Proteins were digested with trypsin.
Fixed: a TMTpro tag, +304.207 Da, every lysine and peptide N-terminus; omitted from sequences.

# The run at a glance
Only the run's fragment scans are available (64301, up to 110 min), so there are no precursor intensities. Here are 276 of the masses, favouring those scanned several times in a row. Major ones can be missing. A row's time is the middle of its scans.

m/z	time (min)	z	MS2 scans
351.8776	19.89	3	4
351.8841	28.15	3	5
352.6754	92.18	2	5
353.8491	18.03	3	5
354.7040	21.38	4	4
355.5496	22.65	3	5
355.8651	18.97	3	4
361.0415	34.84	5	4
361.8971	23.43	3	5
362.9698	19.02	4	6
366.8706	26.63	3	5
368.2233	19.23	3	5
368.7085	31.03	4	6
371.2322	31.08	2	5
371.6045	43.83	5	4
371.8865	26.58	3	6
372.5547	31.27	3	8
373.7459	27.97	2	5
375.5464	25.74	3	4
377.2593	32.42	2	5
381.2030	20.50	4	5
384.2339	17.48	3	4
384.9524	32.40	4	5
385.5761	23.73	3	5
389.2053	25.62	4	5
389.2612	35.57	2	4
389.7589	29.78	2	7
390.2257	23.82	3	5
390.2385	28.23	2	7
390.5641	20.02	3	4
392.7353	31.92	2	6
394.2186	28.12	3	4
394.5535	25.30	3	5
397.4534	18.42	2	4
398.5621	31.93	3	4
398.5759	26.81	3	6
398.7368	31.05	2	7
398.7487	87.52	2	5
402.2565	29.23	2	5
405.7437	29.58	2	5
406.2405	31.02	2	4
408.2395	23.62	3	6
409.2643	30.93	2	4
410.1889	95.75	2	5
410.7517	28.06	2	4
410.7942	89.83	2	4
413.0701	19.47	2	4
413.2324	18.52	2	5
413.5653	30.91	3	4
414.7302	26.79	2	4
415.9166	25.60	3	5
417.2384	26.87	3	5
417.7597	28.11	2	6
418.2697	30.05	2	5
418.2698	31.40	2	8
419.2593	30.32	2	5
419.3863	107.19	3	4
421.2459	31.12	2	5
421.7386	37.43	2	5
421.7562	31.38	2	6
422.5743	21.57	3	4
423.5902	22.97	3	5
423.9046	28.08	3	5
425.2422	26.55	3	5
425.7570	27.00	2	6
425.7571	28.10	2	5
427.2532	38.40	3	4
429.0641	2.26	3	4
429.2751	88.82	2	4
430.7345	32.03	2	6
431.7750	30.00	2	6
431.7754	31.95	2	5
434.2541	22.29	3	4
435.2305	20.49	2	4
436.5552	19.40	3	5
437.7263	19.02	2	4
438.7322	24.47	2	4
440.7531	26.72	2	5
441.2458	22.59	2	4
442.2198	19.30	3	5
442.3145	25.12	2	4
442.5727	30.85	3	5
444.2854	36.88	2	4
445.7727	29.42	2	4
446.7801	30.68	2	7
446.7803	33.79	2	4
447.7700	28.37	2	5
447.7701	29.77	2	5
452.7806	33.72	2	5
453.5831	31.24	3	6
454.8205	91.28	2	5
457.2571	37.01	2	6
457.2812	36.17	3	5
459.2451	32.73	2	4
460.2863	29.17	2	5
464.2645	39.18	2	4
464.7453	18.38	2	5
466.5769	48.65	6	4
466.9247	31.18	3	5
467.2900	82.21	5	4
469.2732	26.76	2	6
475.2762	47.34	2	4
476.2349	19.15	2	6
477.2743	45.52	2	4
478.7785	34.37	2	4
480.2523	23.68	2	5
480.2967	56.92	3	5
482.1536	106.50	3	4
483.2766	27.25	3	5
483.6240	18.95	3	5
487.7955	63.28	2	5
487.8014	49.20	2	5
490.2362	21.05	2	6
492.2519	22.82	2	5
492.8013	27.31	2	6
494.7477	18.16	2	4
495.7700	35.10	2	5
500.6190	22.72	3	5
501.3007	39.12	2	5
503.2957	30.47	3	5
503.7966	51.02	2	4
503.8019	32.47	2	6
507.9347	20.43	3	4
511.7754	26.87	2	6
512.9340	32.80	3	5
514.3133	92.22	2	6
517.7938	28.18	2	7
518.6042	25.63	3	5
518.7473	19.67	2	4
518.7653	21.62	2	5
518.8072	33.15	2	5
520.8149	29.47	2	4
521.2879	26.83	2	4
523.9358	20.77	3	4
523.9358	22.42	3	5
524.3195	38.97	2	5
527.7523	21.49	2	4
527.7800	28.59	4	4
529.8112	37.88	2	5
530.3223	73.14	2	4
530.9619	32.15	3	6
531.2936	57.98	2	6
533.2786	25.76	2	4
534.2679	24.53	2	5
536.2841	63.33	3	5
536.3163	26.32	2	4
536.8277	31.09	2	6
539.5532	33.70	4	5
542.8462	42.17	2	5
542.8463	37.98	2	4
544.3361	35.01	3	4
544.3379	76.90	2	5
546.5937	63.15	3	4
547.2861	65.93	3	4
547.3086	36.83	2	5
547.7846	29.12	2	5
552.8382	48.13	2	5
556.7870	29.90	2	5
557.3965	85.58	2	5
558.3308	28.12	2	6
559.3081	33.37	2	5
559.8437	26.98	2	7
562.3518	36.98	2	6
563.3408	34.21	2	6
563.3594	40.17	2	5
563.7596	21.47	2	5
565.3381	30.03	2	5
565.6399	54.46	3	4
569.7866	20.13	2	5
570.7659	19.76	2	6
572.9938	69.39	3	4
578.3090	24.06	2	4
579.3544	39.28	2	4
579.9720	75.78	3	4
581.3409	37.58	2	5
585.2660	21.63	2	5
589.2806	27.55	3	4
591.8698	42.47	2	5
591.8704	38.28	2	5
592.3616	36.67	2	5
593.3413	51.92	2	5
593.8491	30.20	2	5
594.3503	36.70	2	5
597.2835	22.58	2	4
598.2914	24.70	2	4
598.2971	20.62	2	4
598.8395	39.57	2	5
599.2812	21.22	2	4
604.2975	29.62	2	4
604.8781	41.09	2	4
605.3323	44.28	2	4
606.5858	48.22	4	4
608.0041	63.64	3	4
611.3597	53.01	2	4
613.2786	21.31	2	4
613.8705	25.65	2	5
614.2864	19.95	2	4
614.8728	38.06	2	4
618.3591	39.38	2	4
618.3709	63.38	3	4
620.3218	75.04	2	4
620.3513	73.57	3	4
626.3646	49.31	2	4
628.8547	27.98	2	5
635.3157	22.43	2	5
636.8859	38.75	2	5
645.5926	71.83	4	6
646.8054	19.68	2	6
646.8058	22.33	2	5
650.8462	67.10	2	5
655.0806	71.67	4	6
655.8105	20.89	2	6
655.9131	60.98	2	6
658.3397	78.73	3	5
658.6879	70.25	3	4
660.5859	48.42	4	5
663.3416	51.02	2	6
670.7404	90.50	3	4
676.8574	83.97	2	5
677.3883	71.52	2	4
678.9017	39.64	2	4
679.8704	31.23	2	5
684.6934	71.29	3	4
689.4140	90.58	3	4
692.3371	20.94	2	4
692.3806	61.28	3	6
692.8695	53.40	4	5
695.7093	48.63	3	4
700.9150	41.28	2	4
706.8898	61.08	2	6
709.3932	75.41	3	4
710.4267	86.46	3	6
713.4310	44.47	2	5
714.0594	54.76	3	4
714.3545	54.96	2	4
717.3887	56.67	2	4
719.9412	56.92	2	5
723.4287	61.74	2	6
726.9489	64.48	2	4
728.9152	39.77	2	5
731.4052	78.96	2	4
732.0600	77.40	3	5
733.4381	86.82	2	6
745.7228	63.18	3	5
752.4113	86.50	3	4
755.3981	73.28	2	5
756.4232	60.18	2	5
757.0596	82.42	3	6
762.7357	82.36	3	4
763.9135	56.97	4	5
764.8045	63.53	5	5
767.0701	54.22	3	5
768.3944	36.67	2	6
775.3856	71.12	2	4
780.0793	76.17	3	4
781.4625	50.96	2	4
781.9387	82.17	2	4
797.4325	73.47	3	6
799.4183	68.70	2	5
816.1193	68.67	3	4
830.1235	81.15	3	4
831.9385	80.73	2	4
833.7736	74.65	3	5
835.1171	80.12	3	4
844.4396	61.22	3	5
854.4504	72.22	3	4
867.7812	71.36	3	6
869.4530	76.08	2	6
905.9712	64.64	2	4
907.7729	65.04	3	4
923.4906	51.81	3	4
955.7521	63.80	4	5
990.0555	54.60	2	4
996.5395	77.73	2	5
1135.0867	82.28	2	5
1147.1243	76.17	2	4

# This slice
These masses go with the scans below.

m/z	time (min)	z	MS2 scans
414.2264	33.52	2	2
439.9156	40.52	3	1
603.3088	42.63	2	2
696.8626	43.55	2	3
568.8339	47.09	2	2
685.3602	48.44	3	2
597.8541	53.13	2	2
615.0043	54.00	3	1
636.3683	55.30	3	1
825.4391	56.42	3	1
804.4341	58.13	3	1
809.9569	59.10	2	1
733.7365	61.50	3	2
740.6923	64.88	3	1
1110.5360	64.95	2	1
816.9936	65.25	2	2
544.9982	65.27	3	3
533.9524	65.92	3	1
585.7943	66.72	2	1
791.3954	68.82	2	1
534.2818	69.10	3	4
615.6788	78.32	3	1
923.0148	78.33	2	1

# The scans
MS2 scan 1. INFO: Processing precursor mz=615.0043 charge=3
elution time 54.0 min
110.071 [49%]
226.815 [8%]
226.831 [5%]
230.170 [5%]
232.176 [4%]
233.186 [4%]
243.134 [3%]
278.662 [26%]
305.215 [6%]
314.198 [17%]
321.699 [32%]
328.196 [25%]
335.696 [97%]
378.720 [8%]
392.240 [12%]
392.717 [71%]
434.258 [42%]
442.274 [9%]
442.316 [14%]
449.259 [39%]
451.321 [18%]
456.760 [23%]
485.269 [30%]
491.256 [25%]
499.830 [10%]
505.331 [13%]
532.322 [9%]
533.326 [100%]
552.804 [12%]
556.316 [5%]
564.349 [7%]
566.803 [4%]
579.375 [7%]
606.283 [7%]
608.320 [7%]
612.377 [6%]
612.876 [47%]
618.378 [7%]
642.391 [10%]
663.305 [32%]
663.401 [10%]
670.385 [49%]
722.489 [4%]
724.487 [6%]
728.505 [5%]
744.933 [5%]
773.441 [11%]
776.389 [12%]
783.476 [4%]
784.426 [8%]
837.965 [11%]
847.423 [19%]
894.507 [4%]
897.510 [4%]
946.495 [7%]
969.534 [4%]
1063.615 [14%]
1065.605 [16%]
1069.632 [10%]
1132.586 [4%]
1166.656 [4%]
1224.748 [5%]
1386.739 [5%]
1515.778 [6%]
Annotation:
| m/z | ion |
|---|---|
| 110.071 | immonium H |
| 278.662 | b(2)^2 |
| 305.215 | cleaved tag |
| 328.196 | b(3)^2 |
| 392.717 | b(4)^2 |
| 442.274 | b(1) |
| 449.259 | b(5)^2 |
| 491.256 | y(5) |
| 556.316 | b(2) |
| 606.283 | y(6) |
| 663.305 | y(7) |
| 776.389 | y(8) |
| 784.426 | b(4) |
| 847.423 | y(9) |
| 897.510 | b(5) |
| 946.495 | y(10) |
Best match: HNVELVAIGN(+0.98)GTASR
Match probability: 99%

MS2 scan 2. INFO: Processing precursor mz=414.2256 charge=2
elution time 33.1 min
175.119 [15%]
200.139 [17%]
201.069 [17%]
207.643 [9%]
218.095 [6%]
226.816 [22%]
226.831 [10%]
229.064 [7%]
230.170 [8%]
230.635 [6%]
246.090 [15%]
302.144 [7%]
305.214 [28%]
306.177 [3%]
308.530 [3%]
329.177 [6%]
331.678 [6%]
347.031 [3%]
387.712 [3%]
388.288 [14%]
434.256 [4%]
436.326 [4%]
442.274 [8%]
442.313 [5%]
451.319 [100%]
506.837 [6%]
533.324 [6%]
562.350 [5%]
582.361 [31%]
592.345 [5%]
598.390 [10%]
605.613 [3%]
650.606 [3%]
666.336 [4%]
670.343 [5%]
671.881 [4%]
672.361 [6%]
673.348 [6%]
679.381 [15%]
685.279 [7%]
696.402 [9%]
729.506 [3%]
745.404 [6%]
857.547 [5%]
Annotation: none made
Best match: no confident match

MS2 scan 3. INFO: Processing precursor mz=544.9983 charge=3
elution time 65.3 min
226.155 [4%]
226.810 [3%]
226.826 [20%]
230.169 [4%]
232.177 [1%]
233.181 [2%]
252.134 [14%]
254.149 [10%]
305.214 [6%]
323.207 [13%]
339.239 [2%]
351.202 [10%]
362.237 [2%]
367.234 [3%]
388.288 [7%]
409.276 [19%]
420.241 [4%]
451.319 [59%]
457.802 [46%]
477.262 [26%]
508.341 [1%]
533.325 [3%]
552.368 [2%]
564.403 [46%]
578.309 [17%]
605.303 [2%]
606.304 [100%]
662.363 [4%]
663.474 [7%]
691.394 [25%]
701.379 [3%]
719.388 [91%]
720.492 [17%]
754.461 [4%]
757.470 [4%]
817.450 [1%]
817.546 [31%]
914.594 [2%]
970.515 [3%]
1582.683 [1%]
Annotation:
| m/z | ion |
|---|---|
| 252.134 | PPG internal |
| 254.149 | PGV internal |
| 305.214 | cleaved tag |
| 351.202 | PPGV internal |
| 362.237 | b(1) |
| 367.234 | PGVI internal |
| 409.276 | y(5)^2 |
| 451.319 | y(1) |
| 457.802 | y(6)^2 |
| 477.262 | b(2) |
| 564.403 | y(2) |
| 578.309 | a(3) |
| 606.304 | b(3) |
| 663.474 | y(3) |
| 691.394 | a(4) |
| 701.379 | b(4)-H2O |
| 719.388 | b(4) |
| 720.492 | y(4) |
| 817.546 | y(5) |
| 914.594 | y(6) |
| 970.515 | b(7) |
Best match: GDELPPGVIK
Match probability: 99%

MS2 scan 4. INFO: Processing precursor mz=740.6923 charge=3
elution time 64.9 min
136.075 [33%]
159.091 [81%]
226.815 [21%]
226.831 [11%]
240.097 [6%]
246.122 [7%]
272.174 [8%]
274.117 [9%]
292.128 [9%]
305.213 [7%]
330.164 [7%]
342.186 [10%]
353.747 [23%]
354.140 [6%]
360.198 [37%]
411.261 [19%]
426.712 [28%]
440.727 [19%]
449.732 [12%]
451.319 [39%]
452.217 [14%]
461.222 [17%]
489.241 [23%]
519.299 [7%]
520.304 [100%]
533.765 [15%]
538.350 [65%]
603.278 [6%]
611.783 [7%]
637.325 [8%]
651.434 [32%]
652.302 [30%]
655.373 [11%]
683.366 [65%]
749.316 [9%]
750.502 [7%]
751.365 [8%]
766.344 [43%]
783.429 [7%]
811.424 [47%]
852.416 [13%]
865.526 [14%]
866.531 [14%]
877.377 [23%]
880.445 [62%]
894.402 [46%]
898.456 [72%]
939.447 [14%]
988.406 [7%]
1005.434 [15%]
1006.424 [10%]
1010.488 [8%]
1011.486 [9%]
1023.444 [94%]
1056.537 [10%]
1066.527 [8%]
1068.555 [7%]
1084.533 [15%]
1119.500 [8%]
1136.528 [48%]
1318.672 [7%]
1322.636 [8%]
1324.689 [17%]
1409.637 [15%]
Annotation:
| m/z | ion |
|---|---|
| 136.075 | immonium Y |
| 159.091 | immonium W |
| 246.122 | SW-CO internal |
| 274.117 | SW internal |
| 292.128 | YQ internal |
| 305.213 | cleaved tag |
| 342.186 | y(3)-H2O |
| 360.198 | y(3) |
| 489.241 | y(4) |
| 520.304 | b(3) |
| 652.302 | y(5) |
| 655.373 | a(4) |
| 683.366 | b(4) |
| 749.316 | y(6)-NH3 |
| 766.344 | y(6) |
| 783.429 | a(5) |
| 811.424 | b(5) |
| 877.377 | y(7)-NH3 |
| 880.445 | b(6)-H2O |
| 894.402 | y(7) |
| 898.456 | b(6) |
| 1005.434 | y(8)-H2O |
| 1006.424 | y(8)-NH3 |
| 1023.444 | y(8) |
| 1056.537 | a(7) |
| 1066.527 | b(7)-H2O |
| 1084.533 | b(7) |
| 1119.500 | y(9)-NH3 |
| 1136.528 | y(9) |
| 1409.637 | y(11) |
Best match: SGAYQSWIEQNYEGRQ
Match probability: 99%
Likely interfering peptide: GQM(+15.99)NTSAETIDVLSK, charge 3, m/z 740.07; its peaks: y(1) 451.319, y(2) 538.350, b(3) 637.325, y(3) 651.434, y(4) 750.502, b(4) 751.365, b(5) 852.416, y(5) 865.526, b(6) 939.447, b(7) 1010.488

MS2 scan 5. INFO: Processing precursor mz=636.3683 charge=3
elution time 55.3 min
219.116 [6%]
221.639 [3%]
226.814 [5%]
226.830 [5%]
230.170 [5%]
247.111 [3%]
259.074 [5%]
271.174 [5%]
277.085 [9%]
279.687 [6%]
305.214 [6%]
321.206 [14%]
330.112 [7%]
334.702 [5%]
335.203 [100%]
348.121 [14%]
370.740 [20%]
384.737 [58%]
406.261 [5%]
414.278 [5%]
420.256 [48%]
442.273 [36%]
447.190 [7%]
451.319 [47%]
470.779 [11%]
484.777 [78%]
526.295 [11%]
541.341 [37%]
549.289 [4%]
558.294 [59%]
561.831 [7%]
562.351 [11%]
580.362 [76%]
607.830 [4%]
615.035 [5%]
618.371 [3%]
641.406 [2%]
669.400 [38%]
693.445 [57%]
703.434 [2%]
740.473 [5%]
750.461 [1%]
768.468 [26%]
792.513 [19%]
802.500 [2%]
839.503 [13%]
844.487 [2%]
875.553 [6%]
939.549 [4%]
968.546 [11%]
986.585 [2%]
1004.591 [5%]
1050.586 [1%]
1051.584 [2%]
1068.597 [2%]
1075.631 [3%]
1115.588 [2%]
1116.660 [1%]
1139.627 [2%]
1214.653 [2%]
Annotation:
| m/z | ion |
|---|---|
| 219.116 | M(+15.99)V-CO internal |
| 221.639 | b(1)^2 |
| 247.111 | M(+15.99)V internal |
| 259.074 | EM(+15.99)-H2O internal |
| 271.174 | b(2)^2 |
| 277.085 | EM(+15.99) internal |
| 305.214 | cleaved tag |
| 330.112 | AEM(+15.99)-H2O internal |
| 335.203 | b(3)^2 |
| 348.121 | AEM(+15.99) internal |
| 384.737 | b(4)^2 |
| 414.278 | a(1) |
| 420.256 | b(5)^2 |
| 442.273 | b(1) |
| 447.190 | VAEM(+15.99) internal |
| 451.319 | y(1) |
| 484.777 | b(6)^2 |
| 541.341 | b(2) |
| 549.289 | b(7)-H2O^2 |
| 558.294 | b(7)^2 |
| 562.351 | y(2)-H2O |
| 580.362 | y(2) |
| 607.830 | b(8)^2 |
| 615.035 | precursor-CH4SO^3 |
| 641.406 | a(3) |
| 669.400 | b(3) |
| 693.445 | y(3) |
| 740.473 | a(4) |
| 750.461 | b(4)-H2O |
| 768.468 | b(4) |
| 792.513 | y(4) |
| 839.503 | b(5) |
| 875.553 | y(5)-CH4SO |
| 939.549 | y(5) |
| 968.546 | b(6) |
| 1004.591 | y(6)-CH4SO |
| 1050.586 | y(6)-H2O |
| 1051.584 | b(7)-CH4SO |
| 1068.597 | y(6) |
| 1075.631 | y(7)-CH4SO |
| 1115.588 | b(7) |
| 1139.627 | y(7) |
| 1214.653 | b(8) |
Best match: HVQVAEM(+15.99)VIEK
Match probability: 99%

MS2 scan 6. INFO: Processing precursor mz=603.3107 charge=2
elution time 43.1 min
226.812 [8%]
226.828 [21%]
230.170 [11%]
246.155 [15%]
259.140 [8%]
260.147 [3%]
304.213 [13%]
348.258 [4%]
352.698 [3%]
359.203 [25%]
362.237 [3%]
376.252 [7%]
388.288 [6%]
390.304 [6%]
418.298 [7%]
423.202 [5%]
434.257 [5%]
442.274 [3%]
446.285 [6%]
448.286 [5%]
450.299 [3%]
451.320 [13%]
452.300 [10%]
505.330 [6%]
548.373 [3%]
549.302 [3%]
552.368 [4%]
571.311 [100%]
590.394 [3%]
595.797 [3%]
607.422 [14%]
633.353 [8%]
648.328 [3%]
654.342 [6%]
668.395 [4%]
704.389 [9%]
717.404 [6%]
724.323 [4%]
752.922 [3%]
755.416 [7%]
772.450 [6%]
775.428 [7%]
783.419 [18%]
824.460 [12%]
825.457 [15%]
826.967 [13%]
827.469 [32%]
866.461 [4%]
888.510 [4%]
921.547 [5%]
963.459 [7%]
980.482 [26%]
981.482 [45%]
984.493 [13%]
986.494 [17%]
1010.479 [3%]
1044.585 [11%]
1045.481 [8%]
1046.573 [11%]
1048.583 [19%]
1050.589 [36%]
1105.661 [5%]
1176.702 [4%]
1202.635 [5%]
Annotation:
| m/z | ion |
|---|---|
| 259.140 | y(2)-NH3 |
| 359.203 | y(3)-CH4SO |
| 390.304 | a(1) |
| 418.298 | b(1) |
| 423.202 | y(3) |
| 505.330 | b(2) |
| 571.311 | precursor-CH4SO^2 |
| 668.395 | b(3) |
| 724.323 | y(6)-CH4SO |
| 783.419 | b(4) |
| 866.461 | b(5)-CH4SO |
Best match: LSYDM(+15.99)TR
Match probability: 90%

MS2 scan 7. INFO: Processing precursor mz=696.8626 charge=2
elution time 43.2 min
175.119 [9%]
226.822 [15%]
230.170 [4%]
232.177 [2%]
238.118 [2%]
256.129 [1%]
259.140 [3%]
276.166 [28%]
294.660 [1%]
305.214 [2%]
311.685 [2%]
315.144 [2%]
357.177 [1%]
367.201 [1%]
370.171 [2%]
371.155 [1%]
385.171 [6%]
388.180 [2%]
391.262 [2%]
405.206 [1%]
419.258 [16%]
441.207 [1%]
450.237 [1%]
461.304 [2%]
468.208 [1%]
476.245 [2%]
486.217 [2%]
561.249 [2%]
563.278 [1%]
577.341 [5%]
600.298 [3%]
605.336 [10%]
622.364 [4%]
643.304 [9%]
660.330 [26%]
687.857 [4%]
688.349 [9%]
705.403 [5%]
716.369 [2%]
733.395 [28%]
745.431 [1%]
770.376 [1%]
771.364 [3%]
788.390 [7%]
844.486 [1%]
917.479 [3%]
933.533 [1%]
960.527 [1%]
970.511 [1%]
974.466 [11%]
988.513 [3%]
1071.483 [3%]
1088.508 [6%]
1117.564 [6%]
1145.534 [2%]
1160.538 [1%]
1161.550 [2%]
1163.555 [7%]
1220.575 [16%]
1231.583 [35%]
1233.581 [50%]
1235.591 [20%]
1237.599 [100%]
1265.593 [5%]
Annotation:
| m/z | ion |
|---|---|
| 175.119 | y(1) |
| 238.118 | PSA-H2O internal |
| 256.129 | PSA internal |
| 259.140 | y(2)-NH3 |
| 276.166 | y(2) |
| 305.214 | cleaved tag |
| 385.171 | PSAE internal |
| 388.180 | y(3)-NH3 |
| 391.262 | a(1) |
| 405.206 | y(3) |
| 419.258 | b(1) |
| 476.245 | y(4) |
| 486.217 | PSAET internal |
| 563.278 | y(5) |
| 577.341 | a(2) |
| 605.336 | b(2) |
| 643.304 | y(6)-NH3 |
| 660.330 | y(6) |
| 687.857 | precursor-H2O^2 |
| 688.349 | precursor-NH3^2 |
| 705.403 | a(3) |
| 716.369 | b(3)-NH3 |
| 733.395 | b(3) |
| 770.376 | y(7)-H2O |
| 771.364 | y(7)-NH3 |
| 788.390 | y(7) |
| 917.479 | b(5) |
| 960.527 | a(6) |
| 970.511 | b(6)-H2O |
| 974.466 | y(8) |
| 988.513 | b(6) |
| 1117.564 | b(7) |
Best match: NWQPSAETR
Match probability: 99%

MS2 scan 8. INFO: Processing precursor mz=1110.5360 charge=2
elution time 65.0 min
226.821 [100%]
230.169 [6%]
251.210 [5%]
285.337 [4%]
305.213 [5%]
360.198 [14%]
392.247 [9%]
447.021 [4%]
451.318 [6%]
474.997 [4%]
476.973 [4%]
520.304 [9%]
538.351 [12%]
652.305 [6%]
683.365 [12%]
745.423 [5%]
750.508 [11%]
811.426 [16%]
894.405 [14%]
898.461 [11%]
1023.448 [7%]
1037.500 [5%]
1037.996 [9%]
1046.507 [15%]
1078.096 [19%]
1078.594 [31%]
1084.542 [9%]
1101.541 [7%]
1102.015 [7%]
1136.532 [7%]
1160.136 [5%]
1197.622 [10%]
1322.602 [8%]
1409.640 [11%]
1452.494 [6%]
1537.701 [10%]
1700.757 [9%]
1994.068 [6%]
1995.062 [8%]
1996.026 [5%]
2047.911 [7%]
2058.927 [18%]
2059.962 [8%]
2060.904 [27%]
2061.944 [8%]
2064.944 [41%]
The same neutral mass as scan 4, at another charge and at about the same time. The peaks in common include that scan's b(6), b(7), y(3), y(5), y(7), y(8), y(9) and y(11).
Annotation:
| m/z | ion |
|---|---|
| 305.213 | cleaved tag |
| 360.198 | y(3) |
| 392.247 | b(1) |
| 520.304 | b(3) |
| 652.305 | y(5) |
| 683.365 | b(4) |
| 811.426 | b(5) |
| 894.405 | y(7) |
| 898.461 | b(6) |
| 1023.448 | y(8) |
| 1037.500 | b(15)^2 |
| 1037.996 | b(15)^2+i |
| 1084.542 | b(7) |
| 1102.015 | precursor-NH3^2 |
| 1136.532 | y(9) |
| 1197.622 | b(8) |
| 1322.602 | y(10) |
| 1409.640 | y(11) |
| 1537.701 | y(12) |
| 1700.757 | y(13) |
Best match: SGAYQSWIEQNYEGRQ
Match probability: 99%

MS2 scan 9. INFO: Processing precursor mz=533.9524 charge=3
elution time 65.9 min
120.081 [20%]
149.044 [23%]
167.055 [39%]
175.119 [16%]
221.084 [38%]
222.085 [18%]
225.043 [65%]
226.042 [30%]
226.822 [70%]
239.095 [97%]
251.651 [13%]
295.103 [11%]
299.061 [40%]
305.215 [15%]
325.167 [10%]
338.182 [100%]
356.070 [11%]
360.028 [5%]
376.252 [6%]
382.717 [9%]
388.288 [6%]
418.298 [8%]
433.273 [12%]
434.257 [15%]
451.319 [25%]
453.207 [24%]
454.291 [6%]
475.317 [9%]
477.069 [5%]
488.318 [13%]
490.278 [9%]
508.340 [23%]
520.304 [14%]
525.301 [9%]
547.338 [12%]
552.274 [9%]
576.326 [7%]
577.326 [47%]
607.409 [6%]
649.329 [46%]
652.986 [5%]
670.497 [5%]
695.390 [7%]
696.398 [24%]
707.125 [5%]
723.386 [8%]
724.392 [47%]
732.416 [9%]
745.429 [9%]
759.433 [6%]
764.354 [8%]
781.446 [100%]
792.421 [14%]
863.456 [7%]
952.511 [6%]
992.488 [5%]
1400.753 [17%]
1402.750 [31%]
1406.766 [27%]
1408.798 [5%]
Annotation:
| m/z | ion |
|---|---|
| 120.081 | immonium F |
| 175.119 | y(1) |
| 305.215 | cleaved tag |
| 338.182 | y(2) |
| 433.273 | b(1) |
| 520.304 | b(2) |
| 577.326 | b(3) |
| 696.398 | a(4) |
| 724.392 | b(4) |
| 952.511 | b(6) |
Best match: QSGFLDPVNYR
Match probability: 99%

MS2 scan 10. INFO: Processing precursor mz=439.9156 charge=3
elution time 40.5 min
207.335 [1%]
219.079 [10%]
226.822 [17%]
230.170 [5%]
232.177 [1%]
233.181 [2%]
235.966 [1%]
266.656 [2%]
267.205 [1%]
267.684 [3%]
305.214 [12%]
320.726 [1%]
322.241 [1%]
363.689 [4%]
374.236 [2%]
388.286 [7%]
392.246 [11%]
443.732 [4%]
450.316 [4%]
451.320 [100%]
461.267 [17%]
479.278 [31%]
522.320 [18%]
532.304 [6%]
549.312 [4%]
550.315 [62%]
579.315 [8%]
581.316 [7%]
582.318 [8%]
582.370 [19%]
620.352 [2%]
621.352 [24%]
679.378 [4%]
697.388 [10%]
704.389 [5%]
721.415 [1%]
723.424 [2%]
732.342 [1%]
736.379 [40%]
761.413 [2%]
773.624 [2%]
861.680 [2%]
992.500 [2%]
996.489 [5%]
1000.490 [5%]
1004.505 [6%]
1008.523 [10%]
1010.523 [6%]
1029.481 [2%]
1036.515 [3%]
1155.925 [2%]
Annotation:
| m/z | ion |
|---|---|
| 305.214 | cleaved tag |
| 392.246 | b(1) |
| 451.320 | y(1) |
| 461.267 | b(2)-H2O |
| 479.278 | b(2) |
| 522.320 | a(3) |
| 532.304 | b(3)-H2O |
| 550.315 | b(3) |
| 621.352 | b(4) |
| 679.378 | y(3)-H2O |
| 697.388 | y(3) |
| 736.379 | b(5) |
Best match: SSAADMK
Match probability: 98%

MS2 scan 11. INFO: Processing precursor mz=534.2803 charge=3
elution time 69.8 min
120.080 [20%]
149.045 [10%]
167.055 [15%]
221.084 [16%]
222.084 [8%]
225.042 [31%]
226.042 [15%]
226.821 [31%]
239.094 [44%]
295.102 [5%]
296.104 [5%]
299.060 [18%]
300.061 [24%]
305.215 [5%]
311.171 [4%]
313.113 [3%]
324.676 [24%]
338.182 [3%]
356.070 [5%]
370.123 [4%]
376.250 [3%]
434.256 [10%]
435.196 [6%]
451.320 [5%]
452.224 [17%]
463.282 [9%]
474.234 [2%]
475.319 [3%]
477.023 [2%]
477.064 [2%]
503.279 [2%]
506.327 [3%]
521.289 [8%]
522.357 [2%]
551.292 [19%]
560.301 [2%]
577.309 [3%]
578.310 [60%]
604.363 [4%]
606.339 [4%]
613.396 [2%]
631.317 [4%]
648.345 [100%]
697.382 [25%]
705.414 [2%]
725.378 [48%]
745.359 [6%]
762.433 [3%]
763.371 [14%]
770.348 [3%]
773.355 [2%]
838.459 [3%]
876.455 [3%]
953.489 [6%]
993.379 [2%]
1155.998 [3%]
Against scan 9, the neutral mass is about 0.98 Da heavier. The peaks in common include scan 9's y(2). Moved by the same mass: that scan's b(1) to 434.256, b(2) to 521.289, b(3) to 578.310, b(4) to 725.378, b(6) to 953.489.
Annotation:
| m/z | ion |
|---|---|
| 120.080 | immonium F |
| 305.215 | cleaved tag |
| 311.171 | PVN internal |
| 324.676 | y(5)^2 |
| 338.182 | y(2) |
| 434.256 | b(1) |
| 435.196 | y(3)-NH3 |
| 452.224 | y(3) |
| 474.234 | PVNY internal |
| 503.279 | b(2)-H2O |
| 521.289 | b(2) |
| 551.292 | y(4) |
| 560.301 | b(3)-H2O |
| 578.310 | b(3) |
| 631.317 | y(5)-NH3 |
| 648.345 | y(5) |
| 697.382 | a(4) |
| 725.378 | b(4) |
| 745.359 | y(6)-H2O |
| 763.371 | y(6) |
| 838.459 | b(5) |
| 876.455 | y(7) |
| 953.489 | b(6) |
Best match: Q(+0.98)SGFLDPVNYR
Match probability: 99%

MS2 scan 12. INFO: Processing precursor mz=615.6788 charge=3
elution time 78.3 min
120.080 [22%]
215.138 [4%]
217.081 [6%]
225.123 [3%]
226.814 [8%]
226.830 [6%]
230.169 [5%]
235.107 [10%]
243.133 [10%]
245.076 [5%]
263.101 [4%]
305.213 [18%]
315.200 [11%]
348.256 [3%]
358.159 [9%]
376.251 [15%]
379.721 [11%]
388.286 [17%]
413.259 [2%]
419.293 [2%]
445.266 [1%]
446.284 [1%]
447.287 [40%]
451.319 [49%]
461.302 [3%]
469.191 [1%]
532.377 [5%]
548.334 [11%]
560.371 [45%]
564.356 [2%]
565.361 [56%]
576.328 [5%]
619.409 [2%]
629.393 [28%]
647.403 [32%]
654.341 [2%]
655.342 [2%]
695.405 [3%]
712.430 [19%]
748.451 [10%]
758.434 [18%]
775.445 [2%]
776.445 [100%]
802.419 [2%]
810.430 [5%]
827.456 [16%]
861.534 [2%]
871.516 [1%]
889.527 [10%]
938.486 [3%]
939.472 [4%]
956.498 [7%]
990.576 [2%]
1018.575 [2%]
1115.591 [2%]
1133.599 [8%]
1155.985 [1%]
Annotation:
| m/z | ion |
|---|---|
| 120.080 | immonium F |
| 215.138 | EL-CO internal |
| 217.081 | SE internal |
| 225.123 | EL-H2O internal |
| 235.107 | DF-CO internal |
| 243.133 | EL internal |
| 245.076 | ED internal |
| 263.101 | DF internal |
| 305.213 | cleaved tag |
| 348.256 | a(1) |
| 358.159 | LED internal |
| 376.251 | b(1) |
| 419.293 | a(2) |
| 447.287 | b(2) |
| 451.319 | y(1) |
| 532.377 | a(3) |
| 548.334 | y(2)-NH3 |
| 560.371 | b(3) |
| 565.361 | y(2) |
| 619.409 | a(4) |
| 629.393 | b(4)-H2O |
| 647.403 | b(4) |
| 695.405 | y(3)-NH3 |
| 712.430 | y(3) |
| 748.451 | a(5) |
| 758.434 | b(5)-H2O |
| 776.445 | b(5) |
| 810.430 | y(4)-NH3 |
| 827.456 | y(4) |
| 861.534 | a(6) |
| 871.516 | b(6)-H2O |
| 889.527 | b(6) |
| 938.486 | y(5)-H2O |
| 939.472 | y(5)-NH3 |
| 956.498 | y(5) |
| 990.576 | a(7) |
| 1018.575 | b(7) |
| 1115.591 | b(8)-H2O |
| 1133.599 | b(8) |
Best match: AALSELEDFNK
Match probability: 99%

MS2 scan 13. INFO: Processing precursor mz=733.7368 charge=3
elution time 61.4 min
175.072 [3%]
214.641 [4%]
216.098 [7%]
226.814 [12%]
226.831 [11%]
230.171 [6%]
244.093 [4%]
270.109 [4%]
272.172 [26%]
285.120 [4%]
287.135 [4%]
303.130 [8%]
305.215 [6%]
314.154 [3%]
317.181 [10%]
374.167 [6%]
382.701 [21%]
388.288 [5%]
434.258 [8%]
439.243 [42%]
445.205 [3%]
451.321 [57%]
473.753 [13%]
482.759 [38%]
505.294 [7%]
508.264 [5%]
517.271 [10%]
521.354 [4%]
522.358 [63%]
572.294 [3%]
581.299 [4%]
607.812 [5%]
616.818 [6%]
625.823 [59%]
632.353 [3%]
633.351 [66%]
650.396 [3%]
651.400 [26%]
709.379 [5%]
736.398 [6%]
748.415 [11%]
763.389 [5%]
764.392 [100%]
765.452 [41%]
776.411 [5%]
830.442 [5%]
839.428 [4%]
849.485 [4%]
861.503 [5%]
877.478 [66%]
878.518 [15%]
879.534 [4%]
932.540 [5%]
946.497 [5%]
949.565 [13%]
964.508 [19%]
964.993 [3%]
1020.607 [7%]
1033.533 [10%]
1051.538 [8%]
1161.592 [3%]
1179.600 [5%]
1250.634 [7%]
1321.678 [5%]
Annotation:
| m/z | ion |
|---|---|
| 175.072 | SS internal |
| 216.098 | SQ internal |
| 244.093 | NE internal |
| 285.120 | SSQ-H2O internal |
| 287.135 | SQA internal |
| 303.130 | SSQ internal |
| 305.215 | cleaved tag |
| 374.167 | SSQA internal |
| 434.258 | b(1) |
| 451.321 | y(1) |
| 505.294 | b(2) |
| 522.358 | y(2) |
| 633.351 | b(3) |
| 651.400 | y(3) |
| 736.398 | a(4) |
| 748.415 | y(4)-NH3 |
| 764.392 | b(4) |
| 849.485 | a(5) |
| 861.503 | y(5)-NH3 |
| 877.478 | b(5) |
| 878.518 | y(5) |
| 932.540 | y(6)-NH3 |
| 946.497 | b(6)-H2O |
| 949.565 | y(6) |
| 964.508 | b(6) |
| 1020.607 | y(7) |
| 1033.533 | b(7)-H2O |
| 1051.538 | b(7) |
| 1161.592 | b(8)-H2O |
| 1179.600 | b(8) |
| 1250.634 | b(9) |
| 1321.678 | b(10) |
Best match: EAQMISSQAALNEAK
Match probability: 99%

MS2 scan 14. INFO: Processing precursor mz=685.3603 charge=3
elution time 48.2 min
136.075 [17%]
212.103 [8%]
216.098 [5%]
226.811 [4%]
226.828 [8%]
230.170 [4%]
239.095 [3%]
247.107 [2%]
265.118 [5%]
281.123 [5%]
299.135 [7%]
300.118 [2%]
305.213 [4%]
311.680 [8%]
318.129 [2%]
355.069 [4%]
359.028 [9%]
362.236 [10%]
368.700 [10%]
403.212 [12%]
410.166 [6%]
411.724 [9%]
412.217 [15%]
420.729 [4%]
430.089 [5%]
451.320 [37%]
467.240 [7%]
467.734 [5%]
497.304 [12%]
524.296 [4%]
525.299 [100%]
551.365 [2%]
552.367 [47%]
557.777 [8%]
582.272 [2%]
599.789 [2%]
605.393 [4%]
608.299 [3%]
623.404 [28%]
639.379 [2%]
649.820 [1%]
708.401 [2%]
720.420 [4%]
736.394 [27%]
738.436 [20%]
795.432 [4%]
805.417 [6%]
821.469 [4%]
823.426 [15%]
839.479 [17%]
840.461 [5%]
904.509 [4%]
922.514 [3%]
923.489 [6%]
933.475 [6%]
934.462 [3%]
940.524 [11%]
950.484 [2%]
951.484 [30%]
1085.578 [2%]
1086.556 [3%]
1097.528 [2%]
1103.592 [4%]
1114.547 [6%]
Annotation:
| m/z | ion |
|---|---|
| 136.075 | immonium Y |
| 212.103 | PN internal |
| 216.098 | SQ internal |
| 247.107 | YT-H2O internal |
| 265.118 | YT internal |
| 281.123 | PNS-H2O internal |
| 299.135 | PNS internal |
| 300.118 | TTD-H2O internal |
| 305.213 | cleaved tag |
| 318.129 | TTD internal |
| 362.236 | b(1) |
| 451.320 | y(1) |
| 497.304 | a(2) |
| 525.299 | b(2) |
| 552.367 | y(2) |
| 605.393 | y(3)-H2O |
| 623.404 | y(3) |
| 708.401 | a(4) |
| 720.420 | y(4)-H2O |
| 736.394 | b(4) |
| 738.436 | y(4) |
| 795.432 | a(5) |
| 805.417 | b(5)-H2O |
| 821.469 | y(5)-H2O |
| 823.426 | b(5) |
| 839.479 | y(5) |
| 922.514 | y(6)-H2O |
| 923.489 | a(6) |
| 933.475 | b(6)-H2O |
| 934.462 | b(6)-NH3 |
| 940.524 | y(6) |
| 951.484 | b(6) |
| 1085.578 | y(7)-H2O |
| 1086.556 | y(7)-NH3 |
| 1097.528 | b(7)-NH3 |
| 1103.592 | y(7) |
| 1114.547 | b(7) |
Best match: GYPNSQYTTDATK
Match probability: 99%

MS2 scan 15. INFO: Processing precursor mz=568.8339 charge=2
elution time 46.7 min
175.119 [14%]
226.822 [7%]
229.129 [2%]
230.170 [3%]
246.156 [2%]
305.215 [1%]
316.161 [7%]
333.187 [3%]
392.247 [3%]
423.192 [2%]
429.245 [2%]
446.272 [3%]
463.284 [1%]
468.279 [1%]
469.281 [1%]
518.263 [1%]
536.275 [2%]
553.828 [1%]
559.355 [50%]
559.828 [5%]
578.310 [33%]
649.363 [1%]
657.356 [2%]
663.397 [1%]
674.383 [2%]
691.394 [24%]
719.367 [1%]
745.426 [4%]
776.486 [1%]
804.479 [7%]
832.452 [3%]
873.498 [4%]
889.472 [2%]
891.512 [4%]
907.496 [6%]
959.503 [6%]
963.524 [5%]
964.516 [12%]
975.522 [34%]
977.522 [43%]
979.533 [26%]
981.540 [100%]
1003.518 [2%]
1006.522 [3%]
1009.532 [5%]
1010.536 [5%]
Annotation:
| m/z | ion |
|---|---|
| 175.119 | y(1) |
| 229.129 | y(2)-NH3 |
| 246.156 | y(2) |
| 305.215 | cleaved tag |
| 316.161 | y(3)-NH3 |
| 333.187 | y(3) |
| 392.247 | b(1) |
| 429.245 | y(4)-NH3 |
| 446.272 | y(4) |
| 463.284 | b(2) |
| 559.355 | y(5) |
| 559.828 | precursor-H2O^2 |
| 578.310 | b(3) |
| 657.356 | y(6)-NH3 |
| 663.397 | a(4) |
| 674.383 | y(6) |
| 691.394 | b(4) |
| 745.426 | y(7) |
| 776.486 | a(5) |
| 804.479 | b(5) |
| 873.498 | b(6)-H2O |
| 891.512 | b(6) |
Best match: SADIISAR
Match probability: 99%

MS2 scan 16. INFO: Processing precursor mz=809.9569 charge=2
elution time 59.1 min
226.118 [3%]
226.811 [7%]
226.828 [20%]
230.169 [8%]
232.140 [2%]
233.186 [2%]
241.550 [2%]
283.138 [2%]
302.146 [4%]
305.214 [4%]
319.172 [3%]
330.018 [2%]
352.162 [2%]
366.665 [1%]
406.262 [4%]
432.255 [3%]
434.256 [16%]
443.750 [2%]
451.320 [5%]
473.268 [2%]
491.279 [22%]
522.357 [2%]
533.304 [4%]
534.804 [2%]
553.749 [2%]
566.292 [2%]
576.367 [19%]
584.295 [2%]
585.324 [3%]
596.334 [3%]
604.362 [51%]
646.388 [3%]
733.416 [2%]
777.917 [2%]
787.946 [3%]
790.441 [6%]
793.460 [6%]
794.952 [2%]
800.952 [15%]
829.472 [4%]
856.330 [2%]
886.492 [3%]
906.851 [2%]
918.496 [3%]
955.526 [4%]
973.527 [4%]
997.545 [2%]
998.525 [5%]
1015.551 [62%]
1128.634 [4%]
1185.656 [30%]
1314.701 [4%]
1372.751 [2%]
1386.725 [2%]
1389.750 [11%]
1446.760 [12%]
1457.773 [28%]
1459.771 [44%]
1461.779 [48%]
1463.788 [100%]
Annotation:
| m/z | ion |
|---|---|
| 226.118 | PQ internal |
| 232.140 | y(2) |
| 283.138 | PQG internal |
| 302.146 | y(3)-NH3 |
| 305.214 | cleaved tag |
| 319.172 | y(3) |
| 406.262 | a(1) |
| 432.255 | y(4) |
| 434.256 | b(1) |
| 473.268 | b(2)-H2O |
| 491.279 | b(2) |
| 533.304 | y(5) |
| 576.367 | a(3) |
| 604.362 | b(3) |
| 646.388 | y(6) |
| 733.416 | y(7) |
| 790.441 | y(8) |
| 800.952 | precursor-H2O^2 |
| 829.472 | b(5) |
| 886.492 | b(6) |
| 918.496 | y(9) |
| 973.527 | b(7) |
| 997.545 | y(10)-H2O |
| 998.525 | y(10)-NH3 |
| 1015.551 | y(10) |
| 1128.634 | y(11) |
| 1185.656 | y(12) |
Best match: EGLPQGSITLSGR
Match probability: 99%

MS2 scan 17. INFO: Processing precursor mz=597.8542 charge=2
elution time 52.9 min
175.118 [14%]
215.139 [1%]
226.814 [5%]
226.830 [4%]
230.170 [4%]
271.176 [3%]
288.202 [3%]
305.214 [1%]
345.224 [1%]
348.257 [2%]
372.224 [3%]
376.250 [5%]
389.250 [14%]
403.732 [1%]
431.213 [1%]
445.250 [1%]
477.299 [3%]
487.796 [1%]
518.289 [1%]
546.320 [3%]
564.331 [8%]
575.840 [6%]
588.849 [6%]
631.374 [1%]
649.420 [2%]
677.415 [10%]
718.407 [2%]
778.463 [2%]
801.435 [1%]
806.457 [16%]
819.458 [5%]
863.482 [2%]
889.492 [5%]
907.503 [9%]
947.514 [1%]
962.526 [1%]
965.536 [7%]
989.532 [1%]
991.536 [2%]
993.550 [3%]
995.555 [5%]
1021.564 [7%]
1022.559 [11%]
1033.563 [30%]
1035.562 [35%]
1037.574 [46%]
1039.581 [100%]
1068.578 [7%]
Annotation:
| m/z | ion |
|---|---|
| 175.118 | y(1) |
| 271.176 | y(2)-NH3 |
| 288.202 | y(2) |
| 305.214 | cleaved tag |
| 348.257 | a(1) |
| 372.224 | y(3)-NH3 |
| 376.250 | b(1) |
| 389.250 | y(3) |
| 431.213 | TSLE internal |
| 477.299 | b(2) |
| 518.289 | y(4) |
| 546.320 | b(3)-H2O |
| 564.331 | b(3) |
| 588.849 | precursor-H2O^2 |
| 631.374 | y(5) |
| 649.420 | a(4) |
| 677.415 | b(4) |
| 718.407 | y(6) |
| 778.463 | a(5) |
| 806.457 | b(5) |
| 819.458 | y(7) |
| 889.492 | b(6)-H2O |
| 907.503 | b(6) |
Best match: ATSLETLR
Match probability: 99%

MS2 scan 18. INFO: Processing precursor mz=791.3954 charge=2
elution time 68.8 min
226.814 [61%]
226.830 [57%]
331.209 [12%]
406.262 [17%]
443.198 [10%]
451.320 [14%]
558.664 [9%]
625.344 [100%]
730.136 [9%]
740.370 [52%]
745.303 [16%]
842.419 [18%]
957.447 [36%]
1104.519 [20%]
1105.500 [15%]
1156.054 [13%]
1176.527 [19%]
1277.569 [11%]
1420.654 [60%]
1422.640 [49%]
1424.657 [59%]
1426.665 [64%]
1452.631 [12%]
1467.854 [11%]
Annotation:
| m/z | ion |
|---|---|
| 331.209 | y(3) |
| 406.262 | b(1) |
| 625.344 | y(5) |
| 740.370 | y(6) |
| 842.419 | b(5) |
| 957.447 | b(6) |
| 1104.519 | b(7) |
| 1105.500 | y(9) |
| 1176.527 | y(10) |
Best match: TAYSDDFFVGR
Match probability: 99%

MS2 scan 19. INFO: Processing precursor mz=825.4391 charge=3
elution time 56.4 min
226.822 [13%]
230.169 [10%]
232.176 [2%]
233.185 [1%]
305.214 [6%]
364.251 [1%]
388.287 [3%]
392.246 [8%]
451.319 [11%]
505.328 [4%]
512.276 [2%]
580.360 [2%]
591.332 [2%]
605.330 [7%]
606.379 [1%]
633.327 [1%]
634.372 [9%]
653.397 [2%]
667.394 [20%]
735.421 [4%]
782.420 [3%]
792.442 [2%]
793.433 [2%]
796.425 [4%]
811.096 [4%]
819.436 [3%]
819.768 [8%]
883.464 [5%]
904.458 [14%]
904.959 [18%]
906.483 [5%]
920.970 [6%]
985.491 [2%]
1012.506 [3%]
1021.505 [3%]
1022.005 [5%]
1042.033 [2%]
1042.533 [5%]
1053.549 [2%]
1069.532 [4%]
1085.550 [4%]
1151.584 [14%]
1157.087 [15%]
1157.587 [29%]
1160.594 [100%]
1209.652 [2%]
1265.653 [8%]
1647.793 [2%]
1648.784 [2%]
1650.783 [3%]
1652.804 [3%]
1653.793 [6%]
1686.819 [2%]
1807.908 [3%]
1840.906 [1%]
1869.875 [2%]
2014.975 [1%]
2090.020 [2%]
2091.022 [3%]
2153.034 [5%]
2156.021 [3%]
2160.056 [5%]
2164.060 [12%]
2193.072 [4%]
Annotation:
| m/z | ion |
|---|---|
| 305.214 | cleaved tag |
| 364.251 | a(1) |
| 392.246 | b(1) |
| 451.319 | y(1) |
| 505.328 | b(2) |
| 580.360 | y(2) |
| 605.330 | b(8)^2 |
| 606.379 | a(3) |
| 633.327 | y(9)^2 |
| 634.372 | b(3) |
| 667.394 | y(3) |
| 735.421 | b(4) |
| 782.420 | y(4) |
| 792.442 | b(5) |
| 796.425 | b(12)^2 |
| 819.436 | precursor-H2O^3 |
| 819.768 | precursor-NH3^3 |
| 883.464 | y(5) |
| 904.458 | b(14)^2 |
| 904.959 | b(14)^2+i |
| 906.483 | b(6) |
| 920.970 | y(14)^2 |
| 985.491 | y(15)^2 |
| 1012.506 | y(6) |
| 1042.033 | y(16)^2 |
| 1042.533 | y(16)^2+i |
| 1053.549 | b(7) |
| 1069.532 | y(7) |
| 1209.652 | b(8) |
| 1265.653 | y(9) |
| 1807.908 | b(14) |
Best match: SLETGNFRPVGETDSEK
Match probability: 99%

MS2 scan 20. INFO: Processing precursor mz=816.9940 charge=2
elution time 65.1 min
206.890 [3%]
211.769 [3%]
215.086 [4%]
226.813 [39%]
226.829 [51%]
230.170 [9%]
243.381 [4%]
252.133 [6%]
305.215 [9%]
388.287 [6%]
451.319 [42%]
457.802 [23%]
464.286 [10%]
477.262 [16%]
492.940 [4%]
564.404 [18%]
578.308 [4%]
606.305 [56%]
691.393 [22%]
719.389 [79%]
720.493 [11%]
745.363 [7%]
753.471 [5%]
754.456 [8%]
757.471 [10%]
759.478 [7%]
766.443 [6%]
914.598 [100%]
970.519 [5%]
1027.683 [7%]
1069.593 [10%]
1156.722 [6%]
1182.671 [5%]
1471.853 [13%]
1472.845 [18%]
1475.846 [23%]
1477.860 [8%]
Same neutral mass as scan 3, at another charge and at about the same time. Recurring here: scan 3's b(3), b(4), b(7), y(1), y(2), y(4), y(6) and y(6)^2.
Annotation:
| m/z | ion |
|---|---|
| 252.133 | PPG internal |
| 305.215 | cleaved tag |
| 451.319 | y(1) |
| 457.802 | y(6)^2 |
| 464.286 | PPGVI internal |
| 477.262 | b(2) |
| 564.404 | y(2) |
| 578.308 | a(3) |
| 606.305 | b(3) |
| 691.393 | a(4) |
| 719.389 | b(4) |
| 720.493 | y(4) |
| 914.598 | y(6) |
| 970.519 | b(7) |
| 1027.683 | y(7) |
| 1069.593 | b(8) |
| 1156.722 | y(8) |
| 1182.671 | b(9) |
Best match: GDELPPGVIK
Match probability: 99%

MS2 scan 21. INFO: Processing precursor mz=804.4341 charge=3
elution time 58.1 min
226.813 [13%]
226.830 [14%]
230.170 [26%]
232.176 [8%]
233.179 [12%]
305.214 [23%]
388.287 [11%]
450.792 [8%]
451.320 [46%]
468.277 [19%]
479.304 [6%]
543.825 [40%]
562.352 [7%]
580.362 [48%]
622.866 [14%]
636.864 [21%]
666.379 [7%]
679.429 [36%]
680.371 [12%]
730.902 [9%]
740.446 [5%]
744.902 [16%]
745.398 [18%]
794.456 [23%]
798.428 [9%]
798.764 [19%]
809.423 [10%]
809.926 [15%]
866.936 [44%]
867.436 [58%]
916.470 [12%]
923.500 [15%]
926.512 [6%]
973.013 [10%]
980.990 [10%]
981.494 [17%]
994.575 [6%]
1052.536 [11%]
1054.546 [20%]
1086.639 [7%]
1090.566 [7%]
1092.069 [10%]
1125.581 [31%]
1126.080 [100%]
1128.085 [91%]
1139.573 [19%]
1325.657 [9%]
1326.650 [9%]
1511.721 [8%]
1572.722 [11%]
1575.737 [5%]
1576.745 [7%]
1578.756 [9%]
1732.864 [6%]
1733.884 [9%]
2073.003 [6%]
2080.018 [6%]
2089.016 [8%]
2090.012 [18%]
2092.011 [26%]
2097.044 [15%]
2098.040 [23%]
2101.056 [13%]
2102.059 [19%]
Annotation:
| m/z | ion |
|---|---|
| 305.214 | cleaved tag |
| 450.792 | b(2)^2 |
| 451.320 | y(1) |
| 468.277 | b(1) |
| 479.304 | b(3)^2 |
| 543.825 | b(4)^2 |
| 562.352 | y(2)-H2O |
| 580.362 | y(2) |
| 636.864 | b(5)^2 |
| 679.429 | y(3) |
| 744.902 | b(7)^2 |
| 745.398 | b(7)^2+i |
| 794.456 | y(4) |
| 798.428 | precursor-H2O^3 |
| 798.764 | precursor-NH3^3 |
| 809.423 | b(8)^2 |
| 809.926 | b(8)^2+i |
| 866.936 | b(9)^2 |
| 867.436 | b(9)^2+i |
| 916.470 | b(10)^2 |
| 923.500 | y(5) |
| 980.990 | b(11)^2 |
| 981.494 | b(11)^2+i |
| 1052.536 | y(6) |
| 1086.639 | b(4) |
| 1139.573 | y(7) |
| 1325.657 | y(8) |
| 1326.650 | y(8)+i |
| 1511.721 | y(10) |
| 1732.864 | b(9) |
Best match: YKGEWSEEDVEK
Match probability: 99%

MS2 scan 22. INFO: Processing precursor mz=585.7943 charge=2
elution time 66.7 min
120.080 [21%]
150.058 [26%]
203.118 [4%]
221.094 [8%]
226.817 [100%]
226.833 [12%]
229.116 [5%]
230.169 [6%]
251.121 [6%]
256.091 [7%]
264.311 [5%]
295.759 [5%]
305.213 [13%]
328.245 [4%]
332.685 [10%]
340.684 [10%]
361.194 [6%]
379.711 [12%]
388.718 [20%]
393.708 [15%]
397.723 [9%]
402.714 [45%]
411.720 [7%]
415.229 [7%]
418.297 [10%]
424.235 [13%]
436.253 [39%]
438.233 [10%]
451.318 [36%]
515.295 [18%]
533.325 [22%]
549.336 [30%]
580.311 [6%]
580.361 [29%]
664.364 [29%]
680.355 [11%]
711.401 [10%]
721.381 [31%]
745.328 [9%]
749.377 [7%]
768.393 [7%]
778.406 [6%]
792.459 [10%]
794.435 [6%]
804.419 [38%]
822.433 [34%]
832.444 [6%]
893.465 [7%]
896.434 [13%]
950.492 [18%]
Annotation:
| m/z | ion |
|---|---|
| 150.058 | y(1) |
| 221.094 | y(2) |
| 305.213 | cleaved tag |
| 436.253 | b(1) |
| 549.336 | b(2) |
| 664.364 | b(3) |
| 721.381 | b(4) |
| 794.435 | a(5) |
| 804.419 | b(5)-H2O |
| 822.433 | b(5) |
| 893.465 | b(6) |
| 950.492 | b(7) |
Best match: MLDGTAGAM
Match probability: 99%

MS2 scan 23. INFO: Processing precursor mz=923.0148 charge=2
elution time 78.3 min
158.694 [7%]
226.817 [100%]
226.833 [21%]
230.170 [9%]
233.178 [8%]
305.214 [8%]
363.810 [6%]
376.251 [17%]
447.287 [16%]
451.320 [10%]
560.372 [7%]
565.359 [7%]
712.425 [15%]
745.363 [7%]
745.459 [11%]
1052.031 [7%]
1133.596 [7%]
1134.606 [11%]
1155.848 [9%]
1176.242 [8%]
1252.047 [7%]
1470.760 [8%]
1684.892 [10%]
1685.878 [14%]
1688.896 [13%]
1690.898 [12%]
Same neutral mass as scan 12, in a different charge state and at about the same time. The peaks in common include scan 12's b(1), b(2), b(3), b(8), y(1), y(2) and y(3).
Annotation:
| m/z | ion |
|---|---|
| 305.214 | cleaved tag |
| 376.251 | b(1) |
| 447.287 | b(2) |
| 451.320 | y(1) |
| 560.372 | b(3) |
| 565.359 | y(2) |
| 712.425 | y(3) |
| 1133.596 | b(8) |
Best match: AALSELEDFNK
Match probability: 99%

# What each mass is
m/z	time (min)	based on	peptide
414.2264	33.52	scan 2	unlabelled
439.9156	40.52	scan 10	SSAADMK
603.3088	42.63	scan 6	LSYDM(+15.99)TR
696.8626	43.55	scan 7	NWQPSAETR
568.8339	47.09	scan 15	SADIISAR
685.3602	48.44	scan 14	GYPNSQYTTDATK
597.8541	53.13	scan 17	ATSLETLR
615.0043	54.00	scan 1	HNVELVAIGN(+0.98)GTASR
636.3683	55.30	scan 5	HVQVAEM(+15.99)VIEK
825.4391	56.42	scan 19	SLETGNFRPVGETDSEK
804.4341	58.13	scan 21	YKGEWSEEDVEK
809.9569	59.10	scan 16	EGLPQGSITLSGR
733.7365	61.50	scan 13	EAQMISSQAALNEAK
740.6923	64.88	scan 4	SGAYQSWIEQNYEGRQ
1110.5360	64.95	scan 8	SGAYQSWIEQNYEGRQ
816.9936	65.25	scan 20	GDELPPGVIK
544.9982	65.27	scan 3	GDELPPGVIK
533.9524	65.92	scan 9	QSGFLDPVNYR
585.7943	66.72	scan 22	MLDGTAGAM
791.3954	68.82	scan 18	TAYSDDFFVGR
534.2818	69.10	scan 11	Q(+0.98)SGFLDPVNYR
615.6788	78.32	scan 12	AALSELEDFNK
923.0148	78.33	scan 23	AALSELEDFNK